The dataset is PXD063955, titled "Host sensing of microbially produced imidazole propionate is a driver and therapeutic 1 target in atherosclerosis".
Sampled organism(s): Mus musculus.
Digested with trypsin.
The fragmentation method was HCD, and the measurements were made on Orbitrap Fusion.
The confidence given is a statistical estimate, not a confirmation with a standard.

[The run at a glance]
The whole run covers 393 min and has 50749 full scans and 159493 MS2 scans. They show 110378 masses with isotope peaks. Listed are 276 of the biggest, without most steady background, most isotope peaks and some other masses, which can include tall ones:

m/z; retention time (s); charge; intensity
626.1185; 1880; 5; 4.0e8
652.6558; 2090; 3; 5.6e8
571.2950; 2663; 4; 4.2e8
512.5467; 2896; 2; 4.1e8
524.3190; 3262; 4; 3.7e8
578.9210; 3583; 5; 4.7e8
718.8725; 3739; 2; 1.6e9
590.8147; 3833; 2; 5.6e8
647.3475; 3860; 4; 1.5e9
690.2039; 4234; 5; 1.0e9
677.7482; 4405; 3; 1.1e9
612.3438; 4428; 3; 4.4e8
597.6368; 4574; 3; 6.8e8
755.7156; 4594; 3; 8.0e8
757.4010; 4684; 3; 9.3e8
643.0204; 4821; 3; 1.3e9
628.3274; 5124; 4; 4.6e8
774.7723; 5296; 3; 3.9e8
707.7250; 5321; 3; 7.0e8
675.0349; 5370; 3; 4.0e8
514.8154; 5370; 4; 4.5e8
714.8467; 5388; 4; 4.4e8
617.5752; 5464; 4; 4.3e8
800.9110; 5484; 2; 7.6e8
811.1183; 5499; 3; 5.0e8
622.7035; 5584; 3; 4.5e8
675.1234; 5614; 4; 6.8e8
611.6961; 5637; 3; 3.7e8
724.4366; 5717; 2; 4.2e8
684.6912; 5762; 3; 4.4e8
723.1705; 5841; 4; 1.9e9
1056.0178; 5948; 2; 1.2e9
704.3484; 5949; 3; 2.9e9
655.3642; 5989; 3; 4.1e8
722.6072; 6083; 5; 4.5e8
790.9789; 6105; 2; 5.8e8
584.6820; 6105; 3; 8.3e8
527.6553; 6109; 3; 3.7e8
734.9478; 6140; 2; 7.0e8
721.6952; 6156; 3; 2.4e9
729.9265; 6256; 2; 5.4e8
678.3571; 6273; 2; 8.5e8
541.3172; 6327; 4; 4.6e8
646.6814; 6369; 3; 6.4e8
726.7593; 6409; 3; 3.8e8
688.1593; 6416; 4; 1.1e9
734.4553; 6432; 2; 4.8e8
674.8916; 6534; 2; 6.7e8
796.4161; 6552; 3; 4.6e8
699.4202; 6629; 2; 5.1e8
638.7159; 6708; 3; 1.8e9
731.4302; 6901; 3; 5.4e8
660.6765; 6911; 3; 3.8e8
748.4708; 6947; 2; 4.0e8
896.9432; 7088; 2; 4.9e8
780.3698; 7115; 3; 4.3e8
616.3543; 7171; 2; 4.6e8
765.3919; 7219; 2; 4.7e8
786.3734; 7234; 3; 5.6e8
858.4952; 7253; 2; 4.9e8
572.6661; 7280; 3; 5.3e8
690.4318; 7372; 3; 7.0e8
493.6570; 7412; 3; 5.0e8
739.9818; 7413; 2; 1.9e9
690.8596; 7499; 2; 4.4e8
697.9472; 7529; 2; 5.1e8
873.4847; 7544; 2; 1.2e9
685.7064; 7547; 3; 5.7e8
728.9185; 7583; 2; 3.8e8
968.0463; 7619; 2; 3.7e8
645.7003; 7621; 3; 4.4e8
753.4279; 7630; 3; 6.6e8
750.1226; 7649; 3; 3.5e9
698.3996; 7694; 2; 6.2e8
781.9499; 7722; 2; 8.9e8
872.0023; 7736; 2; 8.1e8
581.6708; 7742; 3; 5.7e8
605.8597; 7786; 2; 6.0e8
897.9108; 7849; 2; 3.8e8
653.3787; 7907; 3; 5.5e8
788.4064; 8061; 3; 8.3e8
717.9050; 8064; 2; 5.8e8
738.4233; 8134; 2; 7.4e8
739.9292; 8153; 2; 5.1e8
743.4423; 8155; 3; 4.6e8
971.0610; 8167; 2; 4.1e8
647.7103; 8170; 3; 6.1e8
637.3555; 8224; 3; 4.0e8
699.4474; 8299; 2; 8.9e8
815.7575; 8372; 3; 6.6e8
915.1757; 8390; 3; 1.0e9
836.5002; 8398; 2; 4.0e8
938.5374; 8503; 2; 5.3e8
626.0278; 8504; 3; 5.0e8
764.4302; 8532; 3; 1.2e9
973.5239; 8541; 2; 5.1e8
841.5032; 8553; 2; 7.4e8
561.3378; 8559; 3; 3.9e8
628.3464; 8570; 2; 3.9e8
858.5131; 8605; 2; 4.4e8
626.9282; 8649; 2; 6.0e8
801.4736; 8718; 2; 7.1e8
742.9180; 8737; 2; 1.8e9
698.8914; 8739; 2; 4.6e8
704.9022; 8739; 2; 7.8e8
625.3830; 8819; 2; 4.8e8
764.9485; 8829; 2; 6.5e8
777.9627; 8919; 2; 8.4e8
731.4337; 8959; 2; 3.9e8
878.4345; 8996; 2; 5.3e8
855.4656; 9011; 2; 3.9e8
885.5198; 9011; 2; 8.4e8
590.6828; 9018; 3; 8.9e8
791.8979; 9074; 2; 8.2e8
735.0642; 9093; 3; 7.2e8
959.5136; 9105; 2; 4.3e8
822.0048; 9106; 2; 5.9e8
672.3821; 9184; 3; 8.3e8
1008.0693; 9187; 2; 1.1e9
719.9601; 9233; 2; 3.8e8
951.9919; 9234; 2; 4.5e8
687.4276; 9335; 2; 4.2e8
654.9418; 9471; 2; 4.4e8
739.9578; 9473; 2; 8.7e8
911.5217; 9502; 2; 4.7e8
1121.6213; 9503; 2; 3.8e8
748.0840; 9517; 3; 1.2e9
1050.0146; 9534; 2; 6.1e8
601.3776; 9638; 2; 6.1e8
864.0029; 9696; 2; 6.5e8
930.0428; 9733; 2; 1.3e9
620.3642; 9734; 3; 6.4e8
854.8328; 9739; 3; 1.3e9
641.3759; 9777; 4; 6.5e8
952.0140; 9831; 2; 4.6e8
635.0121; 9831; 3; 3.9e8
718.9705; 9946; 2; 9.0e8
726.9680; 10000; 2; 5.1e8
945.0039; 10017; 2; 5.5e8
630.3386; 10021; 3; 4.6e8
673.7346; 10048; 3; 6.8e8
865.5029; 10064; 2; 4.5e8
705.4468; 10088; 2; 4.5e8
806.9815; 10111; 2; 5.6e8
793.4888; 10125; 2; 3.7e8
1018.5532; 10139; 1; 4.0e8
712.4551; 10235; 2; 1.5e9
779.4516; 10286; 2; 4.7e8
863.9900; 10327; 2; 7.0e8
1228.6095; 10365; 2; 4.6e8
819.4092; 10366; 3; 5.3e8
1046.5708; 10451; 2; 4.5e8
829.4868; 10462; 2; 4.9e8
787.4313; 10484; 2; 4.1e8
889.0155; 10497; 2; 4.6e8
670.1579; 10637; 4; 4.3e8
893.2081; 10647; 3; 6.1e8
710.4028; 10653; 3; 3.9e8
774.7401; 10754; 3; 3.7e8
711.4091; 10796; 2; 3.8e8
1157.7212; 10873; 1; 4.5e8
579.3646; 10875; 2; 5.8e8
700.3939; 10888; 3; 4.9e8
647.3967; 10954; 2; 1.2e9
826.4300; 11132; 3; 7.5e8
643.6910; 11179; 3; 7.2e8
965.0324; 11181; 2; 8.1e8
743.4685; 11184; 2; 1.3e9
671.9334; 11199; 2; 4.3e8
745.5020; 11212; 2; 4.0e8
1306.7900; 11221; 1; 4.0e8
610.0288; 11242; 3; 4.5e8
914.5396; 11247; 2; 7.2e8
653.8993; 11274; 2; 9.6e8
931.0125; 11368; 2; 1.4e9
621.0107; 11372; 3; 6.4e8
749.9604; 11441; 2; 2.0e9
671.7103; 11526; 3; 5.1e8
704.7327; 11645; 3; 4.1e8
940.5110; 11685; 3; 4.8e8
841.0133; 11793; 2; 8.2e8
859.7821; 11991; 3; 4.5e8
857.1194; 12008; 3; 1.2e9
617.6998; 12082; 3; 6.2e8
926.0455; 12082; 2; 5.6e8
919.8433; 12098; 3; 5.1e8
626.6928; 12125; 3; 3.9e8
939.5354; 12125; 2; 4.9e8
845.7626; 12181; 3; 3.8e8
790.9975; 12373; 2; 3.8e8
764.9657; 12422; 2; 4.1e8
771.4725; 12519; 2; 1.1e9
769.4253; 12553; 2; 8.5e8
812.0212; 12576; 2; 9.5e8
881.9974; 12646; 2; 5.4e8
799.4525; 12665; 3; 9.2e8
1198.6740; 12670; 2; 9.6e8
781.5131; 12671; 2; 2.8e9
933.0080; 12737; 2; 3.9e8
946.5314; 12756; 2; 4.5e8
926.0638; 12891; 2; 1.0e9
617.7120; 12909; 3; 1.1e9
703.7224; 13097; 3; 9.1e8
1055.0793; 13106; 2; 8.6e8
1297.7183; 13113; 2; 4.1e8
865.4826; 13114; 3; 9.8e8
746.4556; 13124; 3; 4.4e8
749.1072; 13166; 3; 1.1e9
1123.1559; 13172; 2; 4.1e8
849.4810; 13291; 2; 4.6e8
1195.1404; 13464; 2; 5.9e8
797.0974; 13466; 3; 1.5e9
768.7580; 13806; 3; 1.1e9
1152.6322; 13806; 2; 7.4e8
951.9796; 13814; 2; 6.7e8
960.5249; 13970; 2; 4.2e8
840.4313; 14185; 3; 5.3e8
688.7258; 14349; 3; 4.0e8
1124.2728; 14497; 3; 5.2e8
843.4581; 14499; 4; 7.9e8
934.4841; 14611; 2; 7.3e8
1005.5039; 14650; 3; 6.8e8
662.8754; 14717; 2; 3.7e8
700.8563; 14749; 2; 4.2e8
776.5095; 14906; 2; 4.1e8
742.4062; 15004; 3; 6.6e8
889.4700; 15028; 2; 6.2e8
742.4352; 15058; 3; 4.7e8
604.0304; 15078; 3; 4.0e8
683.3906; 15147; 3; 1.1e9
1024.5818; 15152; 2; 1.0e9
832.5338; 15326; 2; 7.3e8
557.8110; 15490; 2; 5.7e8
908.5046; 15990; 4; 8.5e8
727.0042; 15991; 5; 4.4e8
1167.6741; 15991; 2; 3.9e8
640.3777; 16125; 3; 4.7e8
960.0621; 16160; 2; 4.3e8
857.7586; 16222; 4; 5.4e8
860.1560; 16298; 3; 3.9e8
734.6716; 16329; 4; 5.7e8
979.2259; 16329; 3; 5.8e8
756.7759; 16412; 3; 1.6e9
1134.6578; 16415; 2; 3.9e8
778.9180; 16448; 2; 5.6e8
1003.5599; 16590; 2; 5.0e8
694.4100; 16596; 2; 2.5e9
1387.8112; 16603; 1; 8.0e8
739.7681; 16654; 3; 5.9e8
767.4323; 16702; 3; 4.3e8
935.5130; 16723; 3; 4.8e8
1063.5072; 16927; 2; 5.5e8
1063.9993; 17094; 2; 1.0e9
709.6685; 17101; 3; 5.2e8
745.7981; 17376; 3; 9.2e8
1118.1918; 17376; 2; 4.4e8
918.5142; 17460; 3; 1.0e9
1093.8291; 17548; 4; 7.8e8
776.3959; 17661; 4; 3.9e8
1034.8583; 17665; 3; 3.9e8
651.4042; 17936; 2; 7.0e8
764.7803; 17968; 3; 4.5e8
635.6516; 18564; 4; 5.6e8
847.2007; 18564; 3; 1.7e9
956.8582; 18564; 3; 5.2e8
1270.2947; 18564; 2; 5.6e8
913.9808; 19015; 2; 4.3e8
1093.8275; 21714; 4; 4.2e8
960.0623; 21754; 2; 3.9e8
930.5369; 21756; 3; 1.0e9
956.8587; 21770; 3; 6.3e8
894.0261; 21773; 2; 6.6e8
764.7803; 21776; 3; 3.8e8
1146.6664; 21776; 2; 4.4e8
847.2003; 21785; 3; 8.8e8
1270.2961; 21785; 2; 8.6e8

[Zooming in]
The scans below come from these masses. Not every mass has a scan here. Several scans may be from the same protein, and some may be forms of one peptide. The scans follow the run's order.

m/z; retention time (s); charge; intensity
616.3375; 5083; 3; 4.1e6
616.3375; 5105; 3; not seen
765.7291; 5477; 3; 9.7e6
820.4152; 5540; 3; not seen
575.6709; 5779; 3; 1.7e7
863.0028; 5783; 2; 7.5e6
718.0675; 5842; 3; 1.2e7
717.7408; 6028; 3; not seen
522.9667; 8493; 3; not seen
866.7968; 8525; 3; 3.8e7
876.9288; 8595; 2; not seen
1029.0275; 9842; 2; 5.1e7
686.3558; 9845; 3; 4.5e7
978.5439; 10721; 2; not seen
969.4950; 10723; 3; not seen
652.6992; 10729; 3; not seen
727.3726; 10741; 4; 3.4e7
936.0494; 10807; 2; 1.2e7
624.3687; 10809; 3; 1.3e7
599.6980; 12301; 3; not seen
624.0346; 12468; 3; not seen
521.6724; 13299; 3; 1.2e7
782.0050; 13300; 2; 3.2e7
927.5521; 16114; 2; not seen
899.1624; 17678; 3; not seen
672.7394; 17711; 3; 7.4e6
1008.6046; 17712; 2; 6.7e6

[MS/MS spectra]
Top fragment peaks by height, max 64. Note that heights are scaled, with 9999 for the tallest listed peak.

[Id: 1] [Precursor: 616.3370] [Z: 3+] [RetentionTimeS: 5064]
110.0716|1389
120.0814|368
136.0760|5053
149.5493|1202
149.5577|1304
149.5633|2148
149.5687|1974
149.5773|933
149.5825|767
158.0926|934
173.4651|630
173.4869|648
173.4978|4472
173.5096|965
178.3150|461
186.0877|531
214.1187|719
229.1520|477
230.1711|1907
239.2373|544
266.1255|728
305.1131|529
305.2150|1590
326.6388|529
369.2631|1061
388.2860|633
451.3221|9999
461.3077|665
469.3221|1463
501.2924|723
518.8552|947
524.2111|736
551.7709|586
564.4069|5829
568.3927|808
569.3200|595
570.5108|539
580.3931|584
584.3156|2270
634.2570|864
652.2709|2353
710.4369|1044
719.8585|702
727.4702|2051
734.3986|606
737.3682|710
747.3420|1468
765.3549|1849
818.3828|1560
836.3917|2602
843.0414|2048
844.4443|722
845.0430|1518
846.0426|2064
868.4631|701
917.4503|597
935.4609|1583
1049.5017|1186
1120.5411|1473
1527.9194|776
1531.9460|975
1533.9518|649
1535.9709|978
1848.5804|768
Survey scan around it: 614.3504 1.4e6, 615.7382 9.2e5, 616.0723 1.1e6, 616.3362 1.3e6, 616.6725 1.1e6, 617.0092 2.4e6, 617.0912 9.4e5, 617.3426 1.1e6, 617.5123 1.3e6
Peak identities:
451.3221: y1
564.4069: y2
727.4702: y3
524.2111: b4
652.2709: b5
326.6388: b5^2
765.3549: b6
836.3917: b7
935.4609: b8
1049.5017: b9
1120.5411: b10
710.4369: y3-NH3
634.2570: b5-H2O
747.3420: b6-H2O
818.3828: b7-H2O
917.4503: b8-H2O
551.7709: b10-H2O^2
158.0926: int(NA-CO)
186.0877: int(NA)
214.1187: int(VN)
266.1255: int(QH)
110.0716: immonium H
136.0760: immonium Y
305.2150: intact tag
Candidate peptides: {"EEQHQLAVNAYLK[TMTpro]": "99%"}
From: Eukaryotic translation initiation factor 3 subunit A (Eif3a, P23116)

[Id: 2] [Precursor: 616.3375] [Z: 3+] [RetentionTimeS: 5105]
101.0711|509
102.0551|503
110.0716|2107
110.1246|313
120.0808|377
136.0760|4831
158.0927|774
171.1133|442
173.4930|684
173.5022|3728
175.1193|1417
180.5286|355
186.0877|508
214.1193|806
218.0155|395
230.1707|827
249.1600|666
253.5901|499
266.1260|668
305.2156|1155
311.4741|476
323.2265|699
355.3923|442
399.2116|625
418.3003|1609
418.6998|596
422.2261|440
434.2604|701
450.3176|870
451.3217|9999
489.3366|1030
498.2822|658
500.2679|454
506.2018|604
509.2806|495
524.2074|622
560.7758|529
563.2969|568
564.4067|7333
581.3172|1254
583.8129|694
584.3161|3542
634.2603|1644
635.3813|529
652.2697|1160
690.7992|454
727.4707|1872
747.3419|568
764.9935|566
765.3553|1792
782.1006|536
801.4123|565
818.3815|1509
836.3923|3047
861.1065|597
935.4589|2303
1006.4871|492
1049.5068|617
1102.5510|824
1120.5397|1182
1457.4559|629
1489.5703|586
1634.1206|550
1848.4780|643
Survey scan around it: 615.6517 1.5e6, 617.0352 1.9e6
The same precursor as scan 1. Shared peaks include scan 1's b6, b7, b8, b9, b10, y1, y2 and y3.
Peak identities:
451.3217: y1
564.4067: y2
727.4707: y3
524.2074: b4
652.2697: b5
765.3553: b6
836.3923: b7
418.6998: b7^2
935.4589: b8
1049.5068: b9
1120.5397: b10
560.7758: b10^2
506.2018: b4-H2O
634.2603: b5-H2O
747.3419: b6-H2O
818.3815: b7-H2O
102.0551: a1
158.0927: int(NA-CO)
171.1133: int(AV)
186.0877: int(NA)
214.1193: int(VN)
266.1260: int(QH)
101.0711: immonium Q
110.0716: immonium H
136.0760: immonium Y
305.2156: intact tag
Candidate peptides: {"EEQHQLAVNAYLK[TMTpro]": "99%"}
From: Eukaryotic translation initiation factor 3 subunit A (Eif3a, P23116)

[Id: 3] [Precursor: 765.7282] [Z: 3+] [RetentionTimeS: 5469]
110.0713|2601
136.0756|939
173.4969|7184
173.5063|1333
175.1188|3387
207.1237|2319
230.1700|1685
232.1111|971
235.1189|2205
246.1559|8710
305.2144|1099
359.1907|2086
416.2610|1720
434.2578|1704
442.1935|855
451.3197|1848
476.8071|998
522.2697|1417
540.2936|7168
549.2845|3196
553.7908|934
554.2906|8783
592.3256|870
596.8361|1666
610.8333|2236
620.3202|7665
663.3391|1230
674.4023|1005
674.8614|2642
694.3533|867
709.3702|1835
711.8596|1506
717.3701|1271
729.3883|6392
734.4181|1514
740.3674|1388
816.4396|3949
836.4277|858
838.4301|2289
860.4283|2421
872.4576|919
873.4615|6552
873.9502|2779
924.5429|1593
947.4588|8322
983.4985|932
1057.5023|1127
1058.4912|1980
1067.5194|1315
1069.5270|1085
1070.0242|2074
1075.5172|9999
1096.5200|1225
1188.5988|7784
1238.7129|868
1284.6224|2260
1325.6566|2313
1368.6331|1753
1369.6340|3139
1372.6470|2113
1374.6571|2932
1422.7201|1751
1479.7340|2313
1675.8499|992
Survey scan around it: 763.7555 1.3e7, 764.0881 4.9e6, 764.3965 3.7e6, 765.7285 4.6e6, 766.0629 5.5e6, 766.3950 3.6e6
Peak identities:
175.1188: y1
416.2610: y3
729.3883: y6
860.4283: y7
947.4588: y8
1075.5172: y9
1188.5988: y10
1325.6566: y11
663.3391: y11^2
1422.7201: y12
711.8596: y12^2
1479.7340: y13
740.3674: y13^2
1675.8499: y15
838.4301: y15^2
873.9502: y16^2
434.2578: b1
549.2845: b2
620.3202: b3
717.3701: b4
816.4396: b5
873.4615: b6
554.2906: b8^2
610.8333: b9^2
674.8614: b10^2
1057.5023: y9-H2O
1058.4912: y9-NH3
709.3702: b11-H2O^2
592.3256: a3
207.1237: int(PH-CO)
235.1189: int(PH)
442.1935: int(PSEQ)
110.0713: immonium H
305.2144: intact tag
Candidate peptides: {"[TMTpro]-EDAPVGPHLQSMPSEQIR": "99%"}
From: Eukaryotic translation initiation factor 3 subunit A (Eif3a, P23116)

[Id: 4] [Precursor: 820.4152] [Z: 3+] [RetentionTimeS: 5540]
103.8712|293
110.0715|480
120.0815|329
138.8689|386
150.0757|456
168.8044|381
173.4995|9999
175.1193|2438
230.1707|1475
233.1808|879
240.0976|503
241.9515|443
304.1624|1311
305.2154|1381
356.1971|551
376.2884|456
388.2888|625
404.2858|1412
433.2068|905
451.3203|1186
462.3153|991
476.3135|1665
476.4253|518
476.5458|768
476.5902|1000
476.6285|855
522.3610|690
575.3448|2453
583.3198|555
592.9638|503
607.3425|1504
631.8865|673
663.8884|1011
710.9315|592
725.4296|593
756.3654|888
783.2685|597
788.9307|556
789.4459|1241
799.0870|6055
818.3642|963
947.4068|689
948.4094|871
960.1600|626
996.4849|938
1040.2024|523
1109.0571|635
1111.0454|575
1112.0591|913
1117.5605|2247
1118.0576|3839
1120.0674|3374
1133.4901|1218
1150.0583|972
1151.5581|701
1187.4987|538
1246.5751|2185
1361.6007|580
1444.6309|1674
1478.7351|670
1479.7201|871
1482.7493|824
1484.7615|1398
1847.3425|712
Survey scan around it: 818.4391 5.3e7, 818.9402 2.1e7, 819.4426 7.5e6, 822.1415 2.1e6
Peak identities:
175.1193: y1
304.1624: y2
433.2068: y3
818.3642: y6
947.4068: y7
1133.4901: y8
1246.5751: y9
1361.6007: y10
404.2858: b1
476.3135: b3^2
607.3425: b5^2
663.8884: b6^2
1444.6309: y11-CH4SO
376.2884: a1
799.0870: precursor-CH4SO^3
305.2154: intact tag
Candidate peptides: {"[TMTpro]-VK[TMTpro]DM[Oxidation]DLWEQQEEER": "99%"}
From: Eukaryotic translation initiation factor 3 subunit A (Eif3a, P23116)

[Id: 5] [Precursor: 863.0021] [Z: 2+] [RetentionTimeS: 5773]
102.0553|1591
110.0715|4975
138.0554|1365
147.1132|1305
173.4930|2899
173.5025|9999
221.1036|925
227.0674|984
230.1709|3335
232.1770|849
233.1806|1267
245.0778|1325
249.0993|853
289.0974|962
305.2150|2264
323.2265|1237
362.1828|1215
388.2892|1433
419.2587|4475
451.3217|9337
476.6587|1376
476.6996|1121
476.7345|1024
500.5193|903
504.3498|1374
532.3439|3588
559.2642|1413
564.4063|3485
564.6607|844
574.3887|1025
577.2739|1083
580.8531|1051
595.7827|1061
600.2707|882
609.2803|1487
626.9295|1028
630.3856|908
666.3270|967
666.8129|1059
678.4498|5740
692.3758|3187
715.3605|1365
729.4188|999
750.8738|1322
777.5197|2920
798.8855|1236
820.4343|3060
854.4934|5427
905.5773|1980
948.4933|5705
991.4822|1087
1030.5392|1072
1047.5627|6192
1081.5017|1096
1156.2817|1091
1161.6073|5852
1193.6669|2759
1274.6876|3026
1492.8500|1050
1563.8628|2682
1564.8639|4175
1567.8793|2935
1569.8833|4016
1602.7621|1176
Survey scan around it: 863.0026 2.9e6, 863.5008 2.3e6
Peak identities:
451.3217: y1
564.4063: y2
678.4498: y3
777.5197: y4
905.5773: y5
1193.6669: y7
419.2587: b1
532.3439: b2
692.3758: b3
820.4343: b4
948.4933: b5
1047.5627: b6
1161.6073: b7
1274.6876: b8
1030.5392: b6-NH3
504.3498: a2
854.4934: precursor-NH3^2
289.0974: int(C[Carbamidomethyl]Q)
305.2150: intact tag
Candidate peptides: {"[TMTpro]-NIC[Carbamidomethyl]QQVNIK[TMTpro]": "99%"}
From: Eukaryotic translation initiation factor 3 subunit A (Eif3a, P23116)

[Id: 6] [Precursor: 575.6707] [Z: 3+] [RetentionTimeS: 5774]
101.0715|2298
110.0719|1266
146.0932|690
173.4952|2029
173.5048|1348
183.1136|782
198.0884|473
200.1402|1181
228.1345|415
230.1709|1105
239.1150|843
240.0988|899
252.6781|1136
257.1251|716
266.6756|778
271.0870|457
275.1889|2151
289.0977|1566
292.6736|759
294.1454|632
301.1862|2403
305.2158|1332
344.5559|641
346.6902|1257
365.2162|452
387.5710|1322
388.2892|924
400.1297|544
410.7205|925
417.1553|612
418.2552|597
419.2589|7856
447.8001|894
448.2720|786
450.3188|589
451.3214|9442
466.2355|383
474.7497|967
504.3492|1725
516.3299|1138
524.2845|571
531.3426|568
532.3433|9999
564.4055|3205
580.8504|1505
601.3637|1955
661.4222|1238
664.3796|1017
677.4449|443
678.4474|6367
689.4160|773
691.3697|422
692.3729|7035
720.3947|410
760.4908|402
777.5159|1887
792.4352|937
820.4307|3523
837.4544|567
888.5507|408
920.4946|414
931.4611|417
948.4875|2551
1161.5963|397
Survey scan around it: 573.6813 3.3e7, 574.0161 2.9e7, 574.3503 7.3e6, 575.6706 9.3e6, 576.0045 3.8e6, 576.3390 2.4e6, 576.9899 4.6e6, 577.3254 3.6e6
The same neutral mass as scan 5, in a different charge state and at about the same time. Shared peaks include that scan's b3, b4, b5, b7, y1, y2, y3 and y4.
Peak identities:
451.3214: y1
564.4055: y2
678.4474: y3
777.5159: y4
419.2589: b1
532.3433: b2
692.3729: b3
820.4307: b4
948.4875: b5
1161.5963: b7
661.4222: y3-NH3
760.4908: y4-NH3
888.5507: y5-NH3
931.4611: b5-NH3
504.3492: a2
664.3796: a3
792.4352: a4
920.4946: a5
200.1402: int(QV-CO)
228.1345: int(QV)
257.1251: int(QQ)
289.0977: int(C[Carbamidomethyl]Q)
417.1553: int(C[Carbamidomethyl]QQ)
101.0715: immonium Q
305.2158: intact tag
Candidate peptides: {"[TMTpro]-NIC[Carbamidomethyl]QQVNIK[TMTpro]": "99%"}
From: Eukaryotic translation initiation factor 3 subunit A (Eif3a, P23116)

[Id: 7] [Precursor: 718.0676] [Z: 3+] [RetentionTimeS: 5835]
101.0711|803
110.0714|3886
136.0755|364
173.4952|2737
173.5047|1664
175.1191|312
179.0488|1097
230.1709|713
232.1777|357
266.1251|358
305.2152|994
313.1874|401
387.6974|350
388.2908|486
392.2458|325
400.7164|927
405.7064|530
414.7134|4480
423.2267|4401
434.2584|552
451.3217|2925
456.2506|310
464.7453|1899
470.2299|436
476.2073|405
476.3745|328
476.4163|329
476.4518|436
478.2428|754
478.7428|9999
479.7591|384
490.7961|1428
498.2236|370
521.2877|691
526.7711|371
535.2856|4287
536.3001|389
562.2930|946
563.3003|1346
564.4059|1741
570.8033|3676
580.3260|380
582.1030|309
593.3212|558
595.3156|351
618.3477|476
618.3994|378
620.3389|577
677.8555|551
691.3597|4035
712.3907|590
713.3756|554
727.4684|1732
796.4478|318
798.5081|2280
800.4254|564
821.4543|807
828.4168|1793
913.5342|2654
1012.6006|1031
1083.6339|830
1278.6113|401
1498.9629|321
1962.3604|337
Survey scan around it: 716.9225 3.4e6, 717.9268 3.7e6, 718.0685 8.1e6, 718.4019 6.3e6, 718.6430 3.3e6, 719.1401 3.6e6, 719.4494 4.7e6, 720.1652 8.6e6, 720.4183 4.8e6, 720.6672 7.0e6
Compared with scan 2, this peptide measures about 305.19 Da heavier. Recurring here: that scan's y1, y2 and y3. Moved by the same mass, divided by the ion's charge: scan 2's b10^2 to 713.3756.
Peak identities:
451.3217: y1
564.4059: y2
727.4684: y3
798.5081: y4
913.5342: y5
1012.6006: y6
1083.6339: y7
434.2584: b1
563.3003: b2
691.3597: b3
828.4168: b4
414.7134: b4^2
478.7428: b5^2
535.2856: b6^2
570.8033: b7^2
620.3389: b8^2
677.8555: b9^2
713.3756: b10^2
405.7064: b4-H2O^2
470.2299: b5-NH3^2
526.7711: b6-NH3^2
562.2930: b7-NH3^2
800.4254: a4
712.3907: precursor-NH3^3
266.1251: int(QH)
313.1874: int(QLA)
101.0711: immonium Q
110.0714: immonium H
136.0755: immonium Y
305.2152: intact tag
Candidate peptides: {"[TMTpro]-EEQHQLAVN[Deamidated]AYLK[TMTpro]": "99%"}
From: Eukaryotic translation initiation factor 3 subunit A (Eif3a, P23116)

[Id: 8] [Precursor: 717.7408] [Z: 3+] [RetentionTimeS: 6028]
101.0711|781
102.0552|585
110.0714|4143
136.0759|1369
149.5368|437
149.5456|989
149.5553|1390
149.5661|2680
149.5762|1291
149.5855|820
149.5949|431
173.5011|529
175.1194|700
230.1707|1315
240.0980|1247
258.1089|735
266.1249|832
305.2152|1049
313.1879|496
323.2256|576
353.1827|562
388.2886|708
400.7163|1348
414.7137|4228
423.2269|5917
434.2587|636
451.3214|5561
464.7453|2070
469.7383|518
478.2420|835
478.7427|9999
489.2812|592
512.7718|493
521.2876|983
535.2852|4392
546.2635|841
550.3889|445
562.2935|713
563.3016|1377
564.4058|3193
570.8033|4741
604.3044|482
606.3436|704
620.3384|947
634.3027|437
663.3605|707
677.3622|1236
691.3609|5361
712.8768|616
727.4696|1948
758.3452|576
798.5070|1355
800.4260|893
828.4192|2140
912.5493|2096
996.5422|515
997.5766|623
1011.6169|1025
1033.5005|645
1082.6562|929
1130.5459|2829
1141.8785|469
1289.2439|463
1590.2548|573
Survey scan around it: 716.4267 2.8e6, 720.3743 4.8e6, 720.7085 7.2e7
Compared with scan 2, the neutral mass is about 304.21 Da heavier. Recurring here: scan 2's y1, y2 and y3. Moved by the same mass, divided by the ion's charge: that scan's b4 to 828.4192, b7^2 to 570.8033, b10^2 to 712.8768.
Peak identities:
451.3214: y1
564.4058: y2
727.4696: y3
798.5070: y4
912.5493: y5
1011.6169: y6
1082.6562: y7
434.2587: b1
563.3016: b2
691.3609: b3
828.4192: b4
414.7137: b4^2
478.7427: b5^2
535.2852: b6^2
570.8033: b7^2
620.3384: b8^2
677.3622: b9^2
712.8768: b10^2
469.7383: b5-H2O^2
562.2935: b7-NH3^2
663.3605: a3
800.4260: a4
240.0980: int(EQ-H2O)
258.1089: int(EQ)
266.1249: int(QH)
313.1879: int(QLA)
101.0711: immonium Q
102.0552: immonium E
110.0714: immonium H
136.0759: immonium Y
305.2152: intact tag
Candidate peptides: {"[TMTpro]-EEQHQLAVNAYLK[TMTpro]": "99%"}
From: Eukaryotic translation initiation factor 3 subunit A (Eif3a, P23116)

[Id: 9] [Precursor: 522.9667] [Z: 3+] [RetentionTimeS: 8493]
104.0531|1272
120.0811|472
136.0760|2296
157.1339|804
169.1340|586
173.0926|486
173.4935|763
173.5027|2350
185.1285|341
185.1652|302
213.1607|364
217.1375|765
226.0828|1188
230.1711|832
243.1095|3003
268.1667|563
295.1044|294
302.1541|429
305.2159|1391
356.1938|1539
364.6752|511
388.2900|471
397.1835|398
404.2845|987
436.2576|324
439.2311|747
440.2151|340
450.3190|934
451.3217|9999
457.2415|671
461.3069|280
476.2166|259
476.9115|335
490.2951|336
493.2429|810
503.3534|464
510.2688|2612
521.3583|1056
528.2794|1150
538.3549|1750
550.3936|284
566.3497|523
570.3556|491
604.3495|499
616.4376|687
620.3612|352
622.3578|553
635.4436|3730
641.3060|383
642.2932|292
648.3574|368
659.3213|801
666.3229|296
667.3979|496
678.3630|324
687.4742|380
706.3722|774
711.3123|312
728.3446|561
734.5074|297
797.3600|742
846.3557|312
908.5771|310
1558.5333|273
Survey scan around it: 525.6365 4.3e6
Peak identities:
451.3217: y1
635.4436: y3
734.5074: y4
908.5771: y6
243.1095: b2
356.1938: b3
457.2415: b4
528.2794: b5
659.3213: b6
226.0828: b2-NH3
439.2311: b4-H2O
440.2151: b4-NH3
510.2688: b5-H2O
641.3060: b6-H2O
642.2932: b6-NH3
728.3446: b7-H2O
157.1339: int(LA-CO)
173.0926: int(TA)
185.1285: int(LA)
185.1652: int(VL-CO)
213.1607: int(VL)
104.0531: immonium M
305.2159: intact tag
Candidate peptides: {"NQLTAMSSVLAK[TMTpro]": "99%"}
From: Eukaryotic translation initiation factor 3 subunit A (Eif3a, P23116)

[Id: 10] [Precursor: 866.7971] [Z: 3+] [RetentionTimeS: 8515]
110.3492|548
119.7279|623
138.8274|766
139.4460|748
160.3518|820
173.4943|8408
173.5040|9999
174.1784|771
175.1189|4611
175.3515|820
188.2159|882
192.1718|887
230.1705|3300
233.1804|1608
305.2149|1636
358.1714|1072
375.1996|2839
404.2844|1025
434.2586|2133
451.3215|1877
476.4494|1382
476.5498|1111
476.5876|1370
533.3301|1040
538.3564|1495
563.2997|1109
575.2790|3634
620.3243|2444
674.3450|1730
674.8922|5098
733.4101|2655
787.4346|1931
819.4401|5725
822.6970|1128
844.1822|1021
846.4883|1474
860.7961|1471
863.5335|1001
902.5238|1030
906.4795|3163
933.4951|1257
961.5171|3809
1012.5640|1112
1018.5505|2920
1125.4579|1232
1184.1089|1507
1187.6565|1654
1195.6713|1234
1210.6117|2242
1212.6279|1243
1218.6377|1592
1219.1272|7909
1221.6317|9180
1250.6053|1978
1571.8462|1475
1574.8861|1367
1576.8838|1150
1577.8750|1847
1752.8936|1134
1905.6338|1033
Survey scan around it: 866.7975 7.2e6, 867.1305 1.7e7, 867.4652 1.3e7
Peak identities:
175.1189: y1
375.1996: y3
575.2790: y5
674.3450: y6
787.4346: y7
674.8922: y9^2
819.4401: y12^2
1752.8936: y13
933.4951: y14^2
1018.5505: y16^2
434.2586: b1
563.2997: b2
620.3243: b3
733.4101: b4
846.4883: b5
961.5171: b6
1250.6053: b9
906.4795: b11^2
1012.5640: b13^2
1212.6279: b17^2
358.1714: y3-NH3
860.7961: precursor-H2O^3
305.2149: intact tag
Candidate peptides: {"[TMTpro]-EEGIIDSSDK[TMTpro]EIVAEAER": "99%"}
From: Eukaryotic translation initiation factor 5 (Eif5, P59325)

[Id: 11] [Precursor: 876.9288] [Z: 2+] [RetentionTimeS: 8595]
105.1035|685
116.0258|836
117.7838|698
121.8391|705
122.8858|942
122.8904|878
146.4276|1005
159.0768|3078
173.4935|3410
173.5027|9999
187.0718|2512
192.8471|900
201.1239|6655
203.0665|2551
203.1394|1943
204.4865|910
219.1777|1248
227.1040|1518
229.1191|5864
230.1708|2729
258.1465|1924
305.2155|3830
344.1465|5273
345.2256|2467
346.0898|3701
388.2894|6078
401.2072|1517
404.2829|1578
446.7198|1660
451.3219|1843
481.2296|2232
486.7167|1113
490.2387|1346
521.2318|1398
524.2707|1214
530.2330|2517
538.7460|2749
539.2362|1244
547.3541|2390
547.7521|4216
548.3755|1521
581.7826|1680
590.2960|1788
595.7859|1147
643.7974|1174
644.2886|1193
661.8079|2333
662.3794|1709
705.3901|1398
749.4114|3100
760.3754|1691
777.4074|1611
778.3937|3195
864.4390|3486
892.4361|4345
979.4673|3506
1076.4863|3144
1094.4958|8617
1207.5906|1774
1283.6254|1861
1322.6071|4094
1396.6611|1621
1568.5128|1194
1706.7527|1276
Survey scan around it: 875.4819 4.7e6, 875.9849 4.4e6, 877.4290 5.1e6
Peak identities:
203.1394: y2
203.0665: b2
749.4114: b4
864.4390: b5
979.4673: b6
490.2387: b6^2
1094.4958: b7
547.7521: b7^2
1207.5906: b8
1322.6071: b9
661.8079: b9^2
481.2296: b6-H2O^2
1076.4863: b7-H2O
538.7460: b7-H2O^2
539.2362: b7-NH3^2
595.7859: b8-NH3^2
344.1465: int(DDI)
346.0898: int(DDD)
662.3794: int(DNK[TMTpro])
777.4074: int(DNK[TMTpro]D)
778.3937: int(K[TMTpro]DDD)
305.2155: intact tag
Candidate peptides: {"SDNK[TMTpro]DDDIDIDAI": "99%"}
From: Eukaryotic translation initiation factor 5 (Eif5, P59325)

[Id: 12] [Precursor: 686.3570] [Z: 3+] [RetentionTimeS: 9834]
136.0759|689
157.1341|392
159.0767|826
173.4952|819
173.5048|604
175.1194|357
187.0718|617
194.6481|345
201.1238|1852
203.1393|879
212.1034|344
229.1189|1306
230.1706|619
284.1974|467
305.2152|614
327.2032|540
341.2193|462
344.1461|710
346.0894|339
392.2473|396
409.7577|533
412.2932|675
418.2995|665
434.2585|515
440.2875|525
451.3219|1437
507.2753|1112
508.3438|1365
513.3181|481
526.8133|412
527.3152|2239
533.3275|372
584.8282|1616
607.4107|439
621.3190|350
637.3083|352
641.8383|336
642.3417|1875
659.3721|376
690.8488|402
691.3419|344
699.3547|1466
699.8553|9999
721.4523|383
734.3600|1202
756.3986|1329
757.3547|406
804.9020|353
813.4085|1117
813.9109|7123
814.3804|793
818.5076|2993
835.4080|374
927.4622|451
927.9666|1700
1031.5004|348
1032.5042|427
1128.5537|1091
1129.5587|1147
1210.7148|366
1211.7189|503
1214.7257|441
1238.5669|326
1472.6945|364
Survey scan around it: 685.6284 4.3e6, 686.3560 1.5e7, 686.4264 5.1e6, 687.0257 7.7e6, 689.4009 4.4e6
Compared with scan 11, this peptide measures about 304.21 Da heavier. Recurring here: that scan's y2. Moved by the same mass, divided by the ion's charge: scan 11's b2 to 507.2753, b6^2 to 642.3417, b7^2 to 699.8553, b9^2 to 813.9109.
Peak identities:
203.1393: y2
392.2473: b1
507.2753: b2
621.3190: b3
527.3152: b4^2
584.8282: b5^2
642.3417: b6^2
699.8553: b7^2
756.3986: b8^2
813.9109: b9^2
927.9666: b11^2
690.8488: b7-H2O^2
691.3419: b7-NH3^2
804.9020: b9-H2O^2
159.0767: int(DA-CO)
187.0718: int(DA)
201.1238: int(DI-CO)
229.1189: int(DI)
344.1461: int(DDI)
346.0894: int(DDD)
305.2152: intact tag
Candidate peptides: {"[TMTpro]-SDNK[TMTpro]DDDIDIDAI": "99%"}
From: Eukaryotic translation initiation factor 5 (Eif5, P59325)

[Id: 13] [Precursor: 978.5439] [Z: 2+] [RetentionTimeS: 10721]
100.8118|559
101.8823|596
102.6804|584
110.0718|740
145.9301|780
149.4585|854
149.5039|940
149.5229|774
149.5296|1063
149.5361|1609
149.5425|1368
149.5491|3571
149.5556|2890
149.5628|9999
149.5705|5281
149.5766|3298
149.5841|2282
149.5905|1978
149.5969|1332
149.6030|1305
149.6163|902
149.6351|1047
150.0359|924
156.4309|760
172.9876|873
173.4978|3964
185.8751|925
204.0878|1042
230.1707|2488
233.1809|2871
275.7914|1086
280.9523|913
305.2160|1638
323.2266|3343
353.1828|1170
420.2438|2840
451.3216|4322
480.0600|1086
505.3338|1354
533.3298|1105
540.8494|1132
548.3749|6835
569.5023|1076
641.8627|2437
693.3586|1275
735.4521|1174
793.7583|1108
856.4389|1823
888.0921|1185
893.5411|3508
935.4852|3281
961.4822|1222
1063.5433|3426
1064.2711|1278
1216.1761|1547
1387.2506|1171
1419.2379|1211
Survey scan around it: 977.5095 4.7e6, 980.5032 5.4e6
Peak identities:
451.3216: y1
548.3749: y2
893.5411: y5
420.2438: b1
533.3298: b2
693.3586: b3
935.4852: b5
1063.5433: b6
505.3338: a2
305.2160: intact tag
Candidate peptides: {"[TMTpro]-DIC[Carbamidomethyl]IEQPTFPK[TMTpro]": "99%"}
From: Nipped-B-like protein (Nipbl, Q6KCD5)

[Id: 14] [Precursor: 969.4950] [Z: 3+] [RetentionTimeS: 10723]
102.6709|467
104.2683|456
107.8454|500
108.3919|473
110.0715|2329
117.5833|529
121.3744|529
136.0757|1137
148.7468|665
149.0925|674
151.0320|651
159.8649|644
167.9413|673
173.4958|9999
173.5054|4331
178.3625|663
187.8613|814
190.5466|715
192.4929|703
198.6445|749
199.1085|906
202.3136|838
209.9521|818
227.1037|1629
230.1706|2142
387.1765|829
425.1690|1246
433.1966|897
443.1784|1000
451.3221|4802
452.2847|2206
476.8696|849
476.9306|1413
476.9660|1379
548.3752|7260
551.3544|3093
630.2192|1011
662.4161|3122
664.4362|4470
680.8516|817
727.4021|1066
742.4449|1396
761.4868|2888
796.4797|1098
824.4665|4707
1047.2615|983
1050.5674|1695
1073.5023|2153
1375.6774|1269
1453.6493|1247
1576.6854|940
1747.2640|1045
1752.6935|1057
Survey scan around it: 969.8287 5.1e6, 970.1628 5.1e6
Peak identities:
451.3221: y1
548.3752: y2
662.4161: y3
761.4868: y4
727.4021: y10^2
452.2847: b1
551.3544: b2
664.4362: b3
824.4665: b4
1050.5674: b6
1073.5023: b15^2
199.1085: int(PE-CO)
227.1037: int(PE)
443.1784: int(PETD)
630.2192: int(PEC[Carbamidomethyl]EN)
110.0715: immonium H
Candidate peptides: {"[TMTpro]-FVLC[Carbamidomethyl]PEC[Carbamidomethyl]ENPETDLHVNPK[TMTpro]": "99%"}
From: Eukaryotic translation initiation factor 5 (Eif5, P59325)

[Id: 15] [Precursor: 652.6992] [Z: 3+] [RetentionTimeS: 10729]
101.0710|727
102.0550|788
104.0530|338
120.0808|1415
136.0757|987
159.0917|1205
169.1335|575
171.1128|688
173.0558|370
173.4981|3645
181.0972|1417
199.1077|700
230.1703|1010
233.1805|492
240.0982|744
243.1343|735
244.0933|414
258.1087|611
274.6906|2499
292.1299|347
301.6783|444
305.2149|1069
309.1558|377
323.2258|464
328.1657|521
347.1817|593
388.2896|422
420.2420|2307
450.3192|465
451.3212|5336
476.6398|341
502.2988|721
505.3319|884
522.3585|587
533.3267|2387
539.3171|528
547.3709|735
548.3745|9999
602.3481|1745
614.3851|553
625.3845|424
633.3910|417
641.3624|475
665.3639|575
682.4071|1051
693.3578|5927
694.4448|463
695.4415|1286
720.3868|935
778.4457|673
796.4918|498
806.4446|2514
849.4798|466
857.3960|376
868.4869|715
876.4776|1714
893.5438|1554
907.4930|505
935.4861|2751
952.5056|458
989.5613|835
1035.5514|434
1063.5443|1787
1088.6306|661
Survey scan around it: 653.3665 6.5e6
Same neutral mass as scan 13, in a different charge state and at about the same time. Shared peaks include that scan's b1, b2, b3, b5, b6, y1, y2 and y5.
Peak identities:
451.3212: y1
548.3745: y2
274.6906: y2^2
695.4415: y3
796.4918: y4
893.5438: y5
420.2420: b1
533.3267: b2
693.3578: b3
806.4446: b4
935.4861: b5
1063.5443: b6
502.2988: y6-H2O^2
505.3319: a2
665.3639: a3
778.4457: a4
907.4930: a5
1035.5514: a6
171.1128: int(PT-CO)
181.0972: int(PT-H2O)
199.1077: int(PT)
240.0982: int(EQ-H2O)
243.1343: int(IE)
258.1087: int(EQ)
101.0710: immonium Q
102.0550: immonium E
120.0808: immonium F
305.2149: intact tag
Candidate peptides: {"[TMTpro]-DIC[Carbamidomethyl]IEQPTFPK[TMTpro]": "99%"}
From: Nipped-B-like protein (Nipbl, Q6KCD5)
Looks chimeric with: [TMTpro]-SIQADGLVWGSSK[TMTpro] [z=3] - y3 625.3845, b3 633.3910, y4 682.4071, y5 868.4869, b6 876.4776, b7 989.5613, b8 1088.6306

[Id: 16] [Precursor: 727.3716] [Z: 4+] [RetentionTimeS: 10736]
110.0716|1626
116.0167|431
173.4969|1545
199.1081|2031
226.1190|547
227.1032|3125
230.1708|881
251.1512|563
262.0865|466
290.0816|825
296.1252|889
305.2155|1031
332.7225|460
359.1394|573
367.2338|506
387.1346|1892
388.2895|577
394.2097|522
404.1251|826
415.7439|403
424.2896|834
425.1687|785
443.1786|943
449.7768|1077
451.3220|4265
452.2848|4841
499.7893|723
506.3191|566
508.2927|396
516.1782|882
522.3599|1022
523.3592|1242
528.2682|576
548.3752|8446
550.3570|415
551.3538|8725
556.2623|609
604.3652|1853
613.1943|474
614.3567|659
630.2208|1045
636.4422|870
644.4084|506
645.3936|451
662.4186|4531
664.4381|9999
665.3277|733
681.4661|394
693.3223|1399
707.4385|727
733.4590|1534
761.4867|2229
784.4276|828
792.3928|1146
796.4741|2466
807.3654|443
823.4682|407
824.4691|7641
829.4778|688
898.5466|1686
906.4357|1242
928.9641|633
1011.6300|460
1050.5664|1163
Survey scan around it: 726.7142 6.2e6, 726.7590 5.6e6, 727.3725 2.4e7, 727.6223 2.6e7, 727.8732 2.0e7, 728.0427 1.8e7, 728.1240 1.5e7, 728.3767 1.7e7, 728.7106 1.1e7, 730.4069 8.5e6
The same neutral mass as scan 14, in a different charge state and at about the same time. Shared peaks include scan 14's b2, b3, b4, b6, y1, y2, y3 and y4.
Peak identities:
451.3220: y1
548.3752: y2
662.4186: y3
761.4867: y4
898.5466: y5
449.7768: y5^2
1011.6300: y6
506.3191: y6^2
614.3567: y8^2
784.4276: y11^2
928.9641: y13^2
452.2848: b1
551.3538: b2
664.4381: b3
824.4691: b4
1050.5664: b6
644.4084: y3-H2O
645.3936: y3-NH3
424.2896: a1
523.3592: a2
636.4422: a3
796.4741: a4
199.1081: int(PE-CO)
227.1032: int(PE)
251.1512: int(LH)
262.0865: int(EC[Carbamidomethyl]-CO)
290.0816: int(EC[Carbamidomethyl])
387.1346: int(C[Carbamidomethyl]PE)
404.1251: int(C[Carbamidomethyl]EN)
443.1786: int(PETD)
516.1782: int(PEC[Carbamidomethyl]E)
556.2623: int(PETDL)
630.2208: int(PEC[Carbamidomethyl]EN)
693.3223: int(PETDLH)
110.0716: immonium H
305.2155: intact tag
Candidate peptides: {"[TMTpro]-FVLC[Carbamidomethyl]PEC[Carbamidomethyl]ENPETDLHVNPK[TMTpro]": "99%"}
From: Eukaryotic translation initiation factor 5 (Eif5, P59325)

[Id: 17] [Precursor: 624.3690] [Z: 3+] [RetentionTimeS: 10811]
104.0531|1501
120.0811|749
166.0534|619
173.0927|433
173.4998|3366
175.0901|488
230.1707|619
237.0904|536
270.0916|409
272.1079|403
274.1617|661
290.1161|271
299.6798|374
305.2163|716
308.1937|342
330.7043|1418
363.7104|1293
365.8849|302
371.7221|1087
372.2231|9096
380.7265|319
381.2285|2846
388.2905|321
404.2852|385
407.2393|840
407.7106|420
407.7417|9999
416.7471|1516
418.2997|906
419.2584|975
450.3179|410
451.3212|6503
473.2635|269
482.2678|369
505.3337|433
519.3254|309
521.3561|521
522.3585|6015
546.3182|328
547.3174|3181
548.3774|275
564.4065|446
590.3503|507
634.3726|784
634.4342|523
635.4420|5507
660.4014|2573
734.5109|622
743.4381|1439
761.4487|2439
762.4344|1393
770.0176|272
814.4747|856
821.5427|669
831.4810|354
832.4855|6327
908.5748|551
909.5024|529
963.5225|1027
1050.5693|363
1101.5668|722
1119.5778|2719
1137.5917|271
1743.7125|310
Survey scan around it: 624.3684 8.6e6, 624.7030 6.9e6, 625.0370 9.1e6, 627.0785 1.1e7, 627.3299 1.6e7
Relative to scan 9, the neutral mass is about 304.21 Da heavier. Shared peaks include scan 9's y1, y3, y4 and y6. Moved by the same mass: that scan's b2 to 547.3174, b3 to 660.4014, b4 to 761.4487, b5 to 832.4855, b6 to 963.5225.
Peak identities:
451.3212: y1
522.3585: y2
635.4420: y3
734.5109: y4
821.5427: y5
908.5748: y6
419.2584: b1
547.3174: b2
660.4014: b3
761.4487: b4
832.4855: b5
963.5225: b6
1137.5917: b8
505.3337: y2-NH3
743.4381: b4-H2O
814.4747: b5-H2O
1119.5778: b8-H2O
519.3254: a2
173.0927: int(TA)
272.1079: int(AMS-H2O)
290.1161: int(AMS)
104.0531: immonium M
305.2163: intact tag
Candidate peptides: {"[TMTpro]-NQLTAMSSVLAK[TMTpro]": "99%"}
From: Eukaryotic translation initiation factor 3 subunit A (Eif3a, P23116)

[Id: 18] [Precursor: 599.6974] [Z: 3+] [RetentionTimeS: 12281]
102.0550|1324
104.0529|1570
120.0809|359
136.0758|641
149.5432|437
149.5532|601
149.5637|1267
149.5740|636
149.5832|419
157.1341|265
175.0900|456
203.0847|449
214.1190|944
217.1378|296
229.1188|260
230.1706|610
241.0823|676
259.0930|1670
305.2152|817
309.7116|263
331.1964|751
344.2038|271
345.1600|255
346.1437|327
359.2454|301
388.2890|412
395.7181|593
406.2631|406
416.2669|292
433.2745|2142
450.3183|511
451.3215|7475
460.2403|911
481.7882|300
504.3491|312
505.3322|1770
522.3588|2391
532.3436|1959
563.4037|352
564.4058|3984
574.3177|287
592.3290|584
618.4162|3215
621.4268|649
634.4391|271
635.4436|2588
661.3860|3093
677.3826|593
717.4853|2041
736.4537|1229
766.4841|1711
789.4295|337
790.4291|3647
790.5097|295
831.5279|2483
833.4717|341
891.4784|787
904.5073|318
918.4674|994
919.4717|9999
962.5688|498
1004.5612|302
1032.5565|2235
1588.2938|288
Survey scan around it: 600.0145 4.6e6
Peak identities:
451.3215: y1
522.3588: y2
621.4268: y3
736.4537: y4
406.2631: b1
505.3322: b2
618.4162: b3
717.4853: b4
831.5279: b5
962.5688: b6
504.3491: y2-H2O
345.1600: int(VNM)
346.1437: int(MVD)
104.0529: immonium M
305.2152: intact tag
Candidate peptides: {"[TMTpro]-TVIVNMVDVAK[TMTpro]": "99%"}
From: Eukaryotic translation initiation factor 5 (Eif5, P59325)
Looks chimeric with: [TMTpro]-QVEEEIMALK[TMTpro] [z=3] - b2 532.3436, y2 564.4058, y3 635.4436, b3 661.3860, y4 766.4841, b4 790.4291, b5 919.4717, b6 1032.5565

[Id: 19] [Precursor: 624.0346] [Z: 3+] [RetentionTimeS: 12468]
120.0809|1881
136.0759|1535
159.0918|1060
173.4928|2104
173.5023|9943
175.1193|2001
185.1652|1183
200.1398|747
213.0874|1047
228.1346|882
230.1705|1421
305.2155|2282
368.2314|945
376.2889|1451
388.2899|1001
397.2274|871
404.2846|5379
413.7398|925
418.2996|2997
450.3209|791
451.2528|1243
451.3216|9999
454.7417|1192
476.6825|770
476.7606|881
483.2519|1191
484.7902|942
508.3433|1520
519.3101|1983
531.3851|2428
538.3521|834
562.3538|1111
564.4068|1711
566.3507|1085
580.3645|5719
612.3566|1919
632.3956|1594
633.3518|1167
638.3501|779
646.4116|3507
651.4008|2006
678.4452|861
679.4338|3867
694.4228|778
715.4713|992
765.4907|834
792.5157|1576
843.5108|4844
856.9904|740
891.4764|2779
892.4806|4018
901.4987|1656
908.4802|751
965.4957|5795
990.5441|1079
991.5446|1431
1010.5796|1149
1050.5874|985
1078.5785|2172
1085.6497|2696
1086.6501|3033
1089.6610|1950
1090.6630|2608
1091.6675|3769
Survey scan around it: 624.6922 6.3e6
Peak identities:
451.3216: y1
580.3645: y2
679.4338: y3
792.5157: y4
418.2996: b1
531.3851: b2
646.4116: b3
908.4802: b5
965.4957: b6
1078.5785: b7
562.3538: y2-H2O
901.4987: b6-CH4SO
1050.5874: a7
305.2155: intact tag
Candidate peptides: {"[TMTpro]-LLDM[Oxidation]DGIIVEK[TMTpro]": "99%"}
From: Eukaryotic translation initiation factor 3 subunit A (Eif3a, P23116)

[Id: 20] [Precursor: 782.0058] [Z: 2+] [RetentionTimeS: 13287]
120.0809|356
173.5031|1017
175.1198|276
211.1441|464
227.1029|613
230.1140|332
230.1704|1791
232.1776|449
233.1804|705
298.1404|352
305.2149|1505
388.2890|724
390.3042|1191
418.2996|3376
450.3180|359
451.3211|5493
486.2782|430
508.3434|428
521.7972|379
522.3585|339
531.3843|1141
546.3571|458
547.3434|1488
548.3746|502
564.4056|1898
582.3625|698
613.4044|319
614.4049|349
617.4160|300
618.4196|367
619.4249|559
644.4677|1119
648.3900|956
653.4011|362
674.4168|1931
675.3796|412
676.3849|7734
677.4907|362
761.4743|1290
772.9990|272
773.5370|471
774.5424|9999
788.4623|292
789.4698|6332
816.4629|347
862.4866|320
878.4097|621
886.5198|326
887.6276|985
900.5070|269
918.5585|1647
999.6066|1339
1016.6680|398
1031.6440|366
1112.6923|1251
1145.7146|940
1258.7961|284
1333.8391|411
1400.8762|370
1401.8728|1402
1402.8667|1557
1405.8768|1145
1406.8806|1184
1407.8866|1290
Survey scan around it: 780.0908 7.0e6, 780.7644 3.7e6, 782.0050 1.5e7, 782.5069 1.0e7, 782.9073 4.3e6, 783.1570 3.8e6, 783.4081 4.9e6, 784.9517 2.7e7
Peak identities:
451.3211: y1
564.4056: y2
677.4907: y3
774.5424: y4
887.6276: y5
1016.6680: y6
1145.7146: y7
418.2996: b1
547.3434: b2
676.3849: b3
789.4698: b4
886.5198: b5
999.6066: b6
1112.6923: b7
390.3042: a1
648.3900: a3
761.4743: a4
772.9990: precursor-H2O^2
211.1441: int(IP)
305.2149: intact tag
Candidate peptides: {"[TMTpro]-LEEIPLIK[TMTpro]": "99%"}
From: Eukaryotic translation initiation factor 3 subunit A (Eif3a, P23116)

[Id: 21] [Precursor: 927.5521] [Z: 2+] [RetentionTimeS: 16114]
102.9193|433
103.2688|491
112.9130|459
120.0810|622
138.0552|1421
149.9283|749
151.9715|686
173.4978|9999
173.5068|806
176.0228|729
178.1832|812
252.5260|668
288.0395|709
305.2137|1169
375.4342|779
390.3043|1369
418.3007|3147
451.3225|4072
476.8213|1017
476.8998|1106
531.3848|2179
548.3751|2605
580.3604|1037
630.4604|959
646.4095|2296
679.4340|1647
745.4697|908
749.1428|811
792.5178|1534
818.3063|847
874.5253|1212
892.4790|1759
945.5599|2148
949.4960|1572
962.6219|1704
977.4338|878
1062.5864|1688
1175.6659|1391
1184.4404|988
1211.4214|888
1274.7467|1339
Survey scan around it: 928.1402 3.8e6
Compared with scan 19, the neutral mass is about 15.99 Da lighter. Recurring here: that scan's b1, b2, b3, y1, y2, y3 and y4. Moved by the same mass: that scan's b5 to 892.4790, b6 to 949.4960, b7 to 1062.5864.
Peak identities:
451.3225: y1
580.3604: y2
679.4340: y3
792.5178: y4
962.6219: y6
418.3007: b1
531.3848: b2
646.4095: b3
892.4790: b5
949.4960: b6
1062.5864: b7
1175.6659: b8
1274.7467: b9
390.3043: a1
305.2137: intact tag
Candidate peptides: {"[TMTpro]-LLDMDGIIVEK[TMTpro]": "99%"}
From: Eukaryotic translation initiation factor 3 subunit A (Eif3a, P23116)

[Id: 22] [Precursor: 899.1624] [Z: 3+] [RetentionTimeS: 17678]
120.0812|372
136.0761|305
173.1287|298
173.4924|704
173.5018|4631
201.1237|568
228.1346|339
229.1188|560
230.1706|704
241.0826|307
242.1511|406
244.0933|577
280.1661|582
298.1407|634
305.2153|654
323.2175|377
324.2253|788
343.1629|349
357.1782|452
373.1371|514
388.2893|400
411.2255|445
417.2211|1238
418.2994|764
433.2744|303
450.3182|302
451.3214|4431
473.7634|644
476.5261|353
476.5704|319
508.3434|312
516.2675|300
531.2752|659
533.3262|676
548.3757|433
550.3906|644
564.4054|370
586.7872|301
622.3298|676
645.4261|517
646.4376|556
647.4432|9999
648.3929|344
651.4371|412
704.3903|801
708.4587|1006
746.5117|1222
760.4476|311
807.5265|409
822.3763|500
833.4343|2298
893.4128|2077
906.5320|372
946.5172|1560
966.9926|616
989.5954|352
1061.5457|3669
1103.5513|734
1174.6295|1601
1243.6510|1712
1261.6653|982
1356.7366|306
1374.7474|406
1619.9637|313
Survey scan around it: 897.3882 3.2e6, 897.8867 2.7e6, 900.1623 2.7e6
Peak identities:
451.3214: y1
564.4054: y2
651.4371: y3
708.4587: y4
807.5265: y5
433.2744: b1
822.3763: b4
893.4128: b5
1103.5513: b7
305.2153: intact tag
Candidate peptides: {"[TMTpro]-QC[Carbamidomethyl]NDAPISVLQEDIVGSLK[TMTpro] picked at isotope +1": "98%"}
From: Nipped-B-like protein (Nipbl, Q6KCD5)

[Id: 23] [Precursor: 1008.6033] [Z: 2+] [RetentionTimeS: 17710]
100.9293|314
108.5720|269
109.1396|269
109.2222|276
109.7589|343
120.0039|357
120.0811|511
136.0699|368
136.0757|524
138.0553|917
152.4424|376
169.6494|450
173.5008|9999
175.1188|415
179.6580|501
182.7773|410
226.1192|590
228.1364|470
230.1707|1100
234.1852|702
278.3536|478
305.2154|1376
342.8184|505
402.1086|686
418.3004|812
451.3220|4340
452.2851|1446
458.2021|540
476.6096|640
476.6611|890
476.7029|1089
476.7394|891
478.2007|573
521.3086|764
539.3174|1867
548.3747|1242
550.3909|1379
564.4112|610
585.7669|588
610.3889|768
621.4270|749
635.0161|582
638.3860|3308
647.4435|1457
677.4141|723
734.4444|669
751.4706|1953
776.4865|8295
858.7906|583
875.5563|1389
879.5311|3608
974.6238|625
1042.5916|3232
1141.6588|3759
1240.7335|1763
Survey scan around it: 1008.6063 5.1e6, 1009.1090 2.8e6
Peak identities:
451.3220: y1
550.3909: y2
776.4865: y4
875.5563: y5
974.6238: y6
452.2851: b1
539.3174: b2
638.3860: b3
751.4706: b4
879.5311: b5
1042.5916: b6
1141.6588: b7
1240.7335: b8
521.3086: b2-H2O
610.3889: a3
120.0811: immonium F
136.0757: immonium Y
305.2154: intact tag
Candidate peptides: {"[TMTpro]-FSVLQYVVPEVK[TMTpro]": "99%"}
From: Eukaryotic translation initiation factor 3 subunit A (Eif3a, P23116)

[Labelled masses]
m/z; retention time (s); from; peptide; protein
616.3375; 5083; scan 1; EEQHQLAVNAYLK[TMTpro]; Eif3a
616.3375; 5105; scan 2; EEQHQLAVNAYLK[TMTpro]; Eif3a
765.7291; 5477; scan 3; [TMTpro]-EDAPVGPHLQSMPSEQIR; Eif3a
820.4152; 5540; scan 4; [TMTpro]-VK[TMTpro]DM[Oxidation]DLWEQQEEER; Eif3a
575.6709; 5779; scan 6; [TMTpro]-NIC[Carbamidomethyl]QQVNIK[TMTpro]; Eif3a
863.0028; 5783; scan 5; [TMTpro]-NIC[Carbamidomethyl]QQVNIK[TMTpro]; Eif3a
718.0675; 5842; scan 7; [TMTpro]-EEQHQLAVN[Deamidated]AYLK[TMTpro]; Eif3a
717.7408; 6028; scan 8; [TMTpro]-EEQHQLAVNAYLK[TMTpro]; Eif3a
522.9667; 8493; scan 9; NQLTAMSSVLAK[TMTpro]; Eif3a
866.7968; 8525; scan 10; [TMTpro]-EEGIIDSSDK[TMTpro]EIVAEAER; Eif5
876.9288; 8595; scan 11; SDNK[TMTpro]DDDIDIDAI; Eif5
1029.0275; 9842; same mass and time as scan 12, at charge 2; [TMTpro]-SDNK[TMTpro]DDDIDIDAI; Eif5
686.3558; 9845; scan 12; [TMTpro]-SDNK[TMTpro]DDDIDIDAI; Eif5
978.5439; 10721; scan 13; [TMTpro]-DIC[Carbamidomethyl]IEQPTFPK[TMTpro]; Nipbl
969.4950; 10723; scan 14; [TMTpro]-FVLC[Carbamidomethyl]PEC[Carbamidomethyl]ENPETDLHVNPK[TMTpro]; Eif5
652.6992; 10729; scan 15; [TMTpro]-DIC[Carbamidomethyl]IEQPTFPK[TMTpro]; Nipbl
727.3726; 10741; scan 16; [TMTpro]-FVLC[Carbamidomethyl]PEC[Carbamidomethyl]ENPETDLHVNPK[TMTpro]; Eif5
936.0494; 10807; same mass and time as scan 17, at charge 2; [TMTpro]-NQLTAMSSVLAK[TMTpro]; Eif3a
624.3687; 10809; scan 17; [TMTpro]-NQLTAMSSVLAK[TMTpro]; Eif3a
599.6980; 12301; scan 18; [TMTpro]-TVIVNMVDVAK[TMTpro]; Eif5
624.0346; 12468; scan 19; [TMTpro]-LLDM[Oxidation]DGIIVEK[TMTpro]; Eif3a
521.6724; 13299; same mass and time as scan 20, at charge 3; [TMTpro]-LEEIPLIK[TMTpro]; Eif3a
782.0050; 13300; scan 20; [TMTpro]-LEEIPLIK[TMTpro]; Eif3a
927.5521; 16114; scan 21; [TMTpro]-LLDMDGIIVEK[TMTpro]; Eif3a
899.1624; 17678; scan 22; [TMTpro]-QC[Carbamidomethyl]NDAPISVLQEDIVGSLK[TMTpro] picked at isotope +1; Nipbl
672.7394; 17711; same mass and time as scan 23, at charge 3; [TMTpro]-FSVLQYVVPEVK[TMTpro]; Eif3a
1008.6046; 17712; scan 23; [TMTpro]-FSVLQYVVPEVK[TMTpro]; Eif3a

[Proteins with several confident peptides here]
- Scans 1, 2, 3, 4, 5, 6, 7, 8, 9, 17, 19, 20, 21 and 23: 8 peptides of Eukaryotic translation initiation factor 3 subunit A (Eif3a, P23116). These scans cover residues 76-84, 341-351, 377-388, 503-532, 547-559, 704-711 and 719-732 of its 1344 residues.
- Scans 10, 11, 12, 14, 16 and 18: 4 peptides of Eukaryotic translation initiation factor 5 (Eif5, P59325). These scans cover residues 34-44, 96-114, 250-267 and 417-429 of its 429 residues.
- Scans 13, 15 and 22: 2 peptides of Nipped-B-like protein (Nipbl, Q6KCD5). These scans cover residues 572-590 and 1868-1878 of its 2798 residues.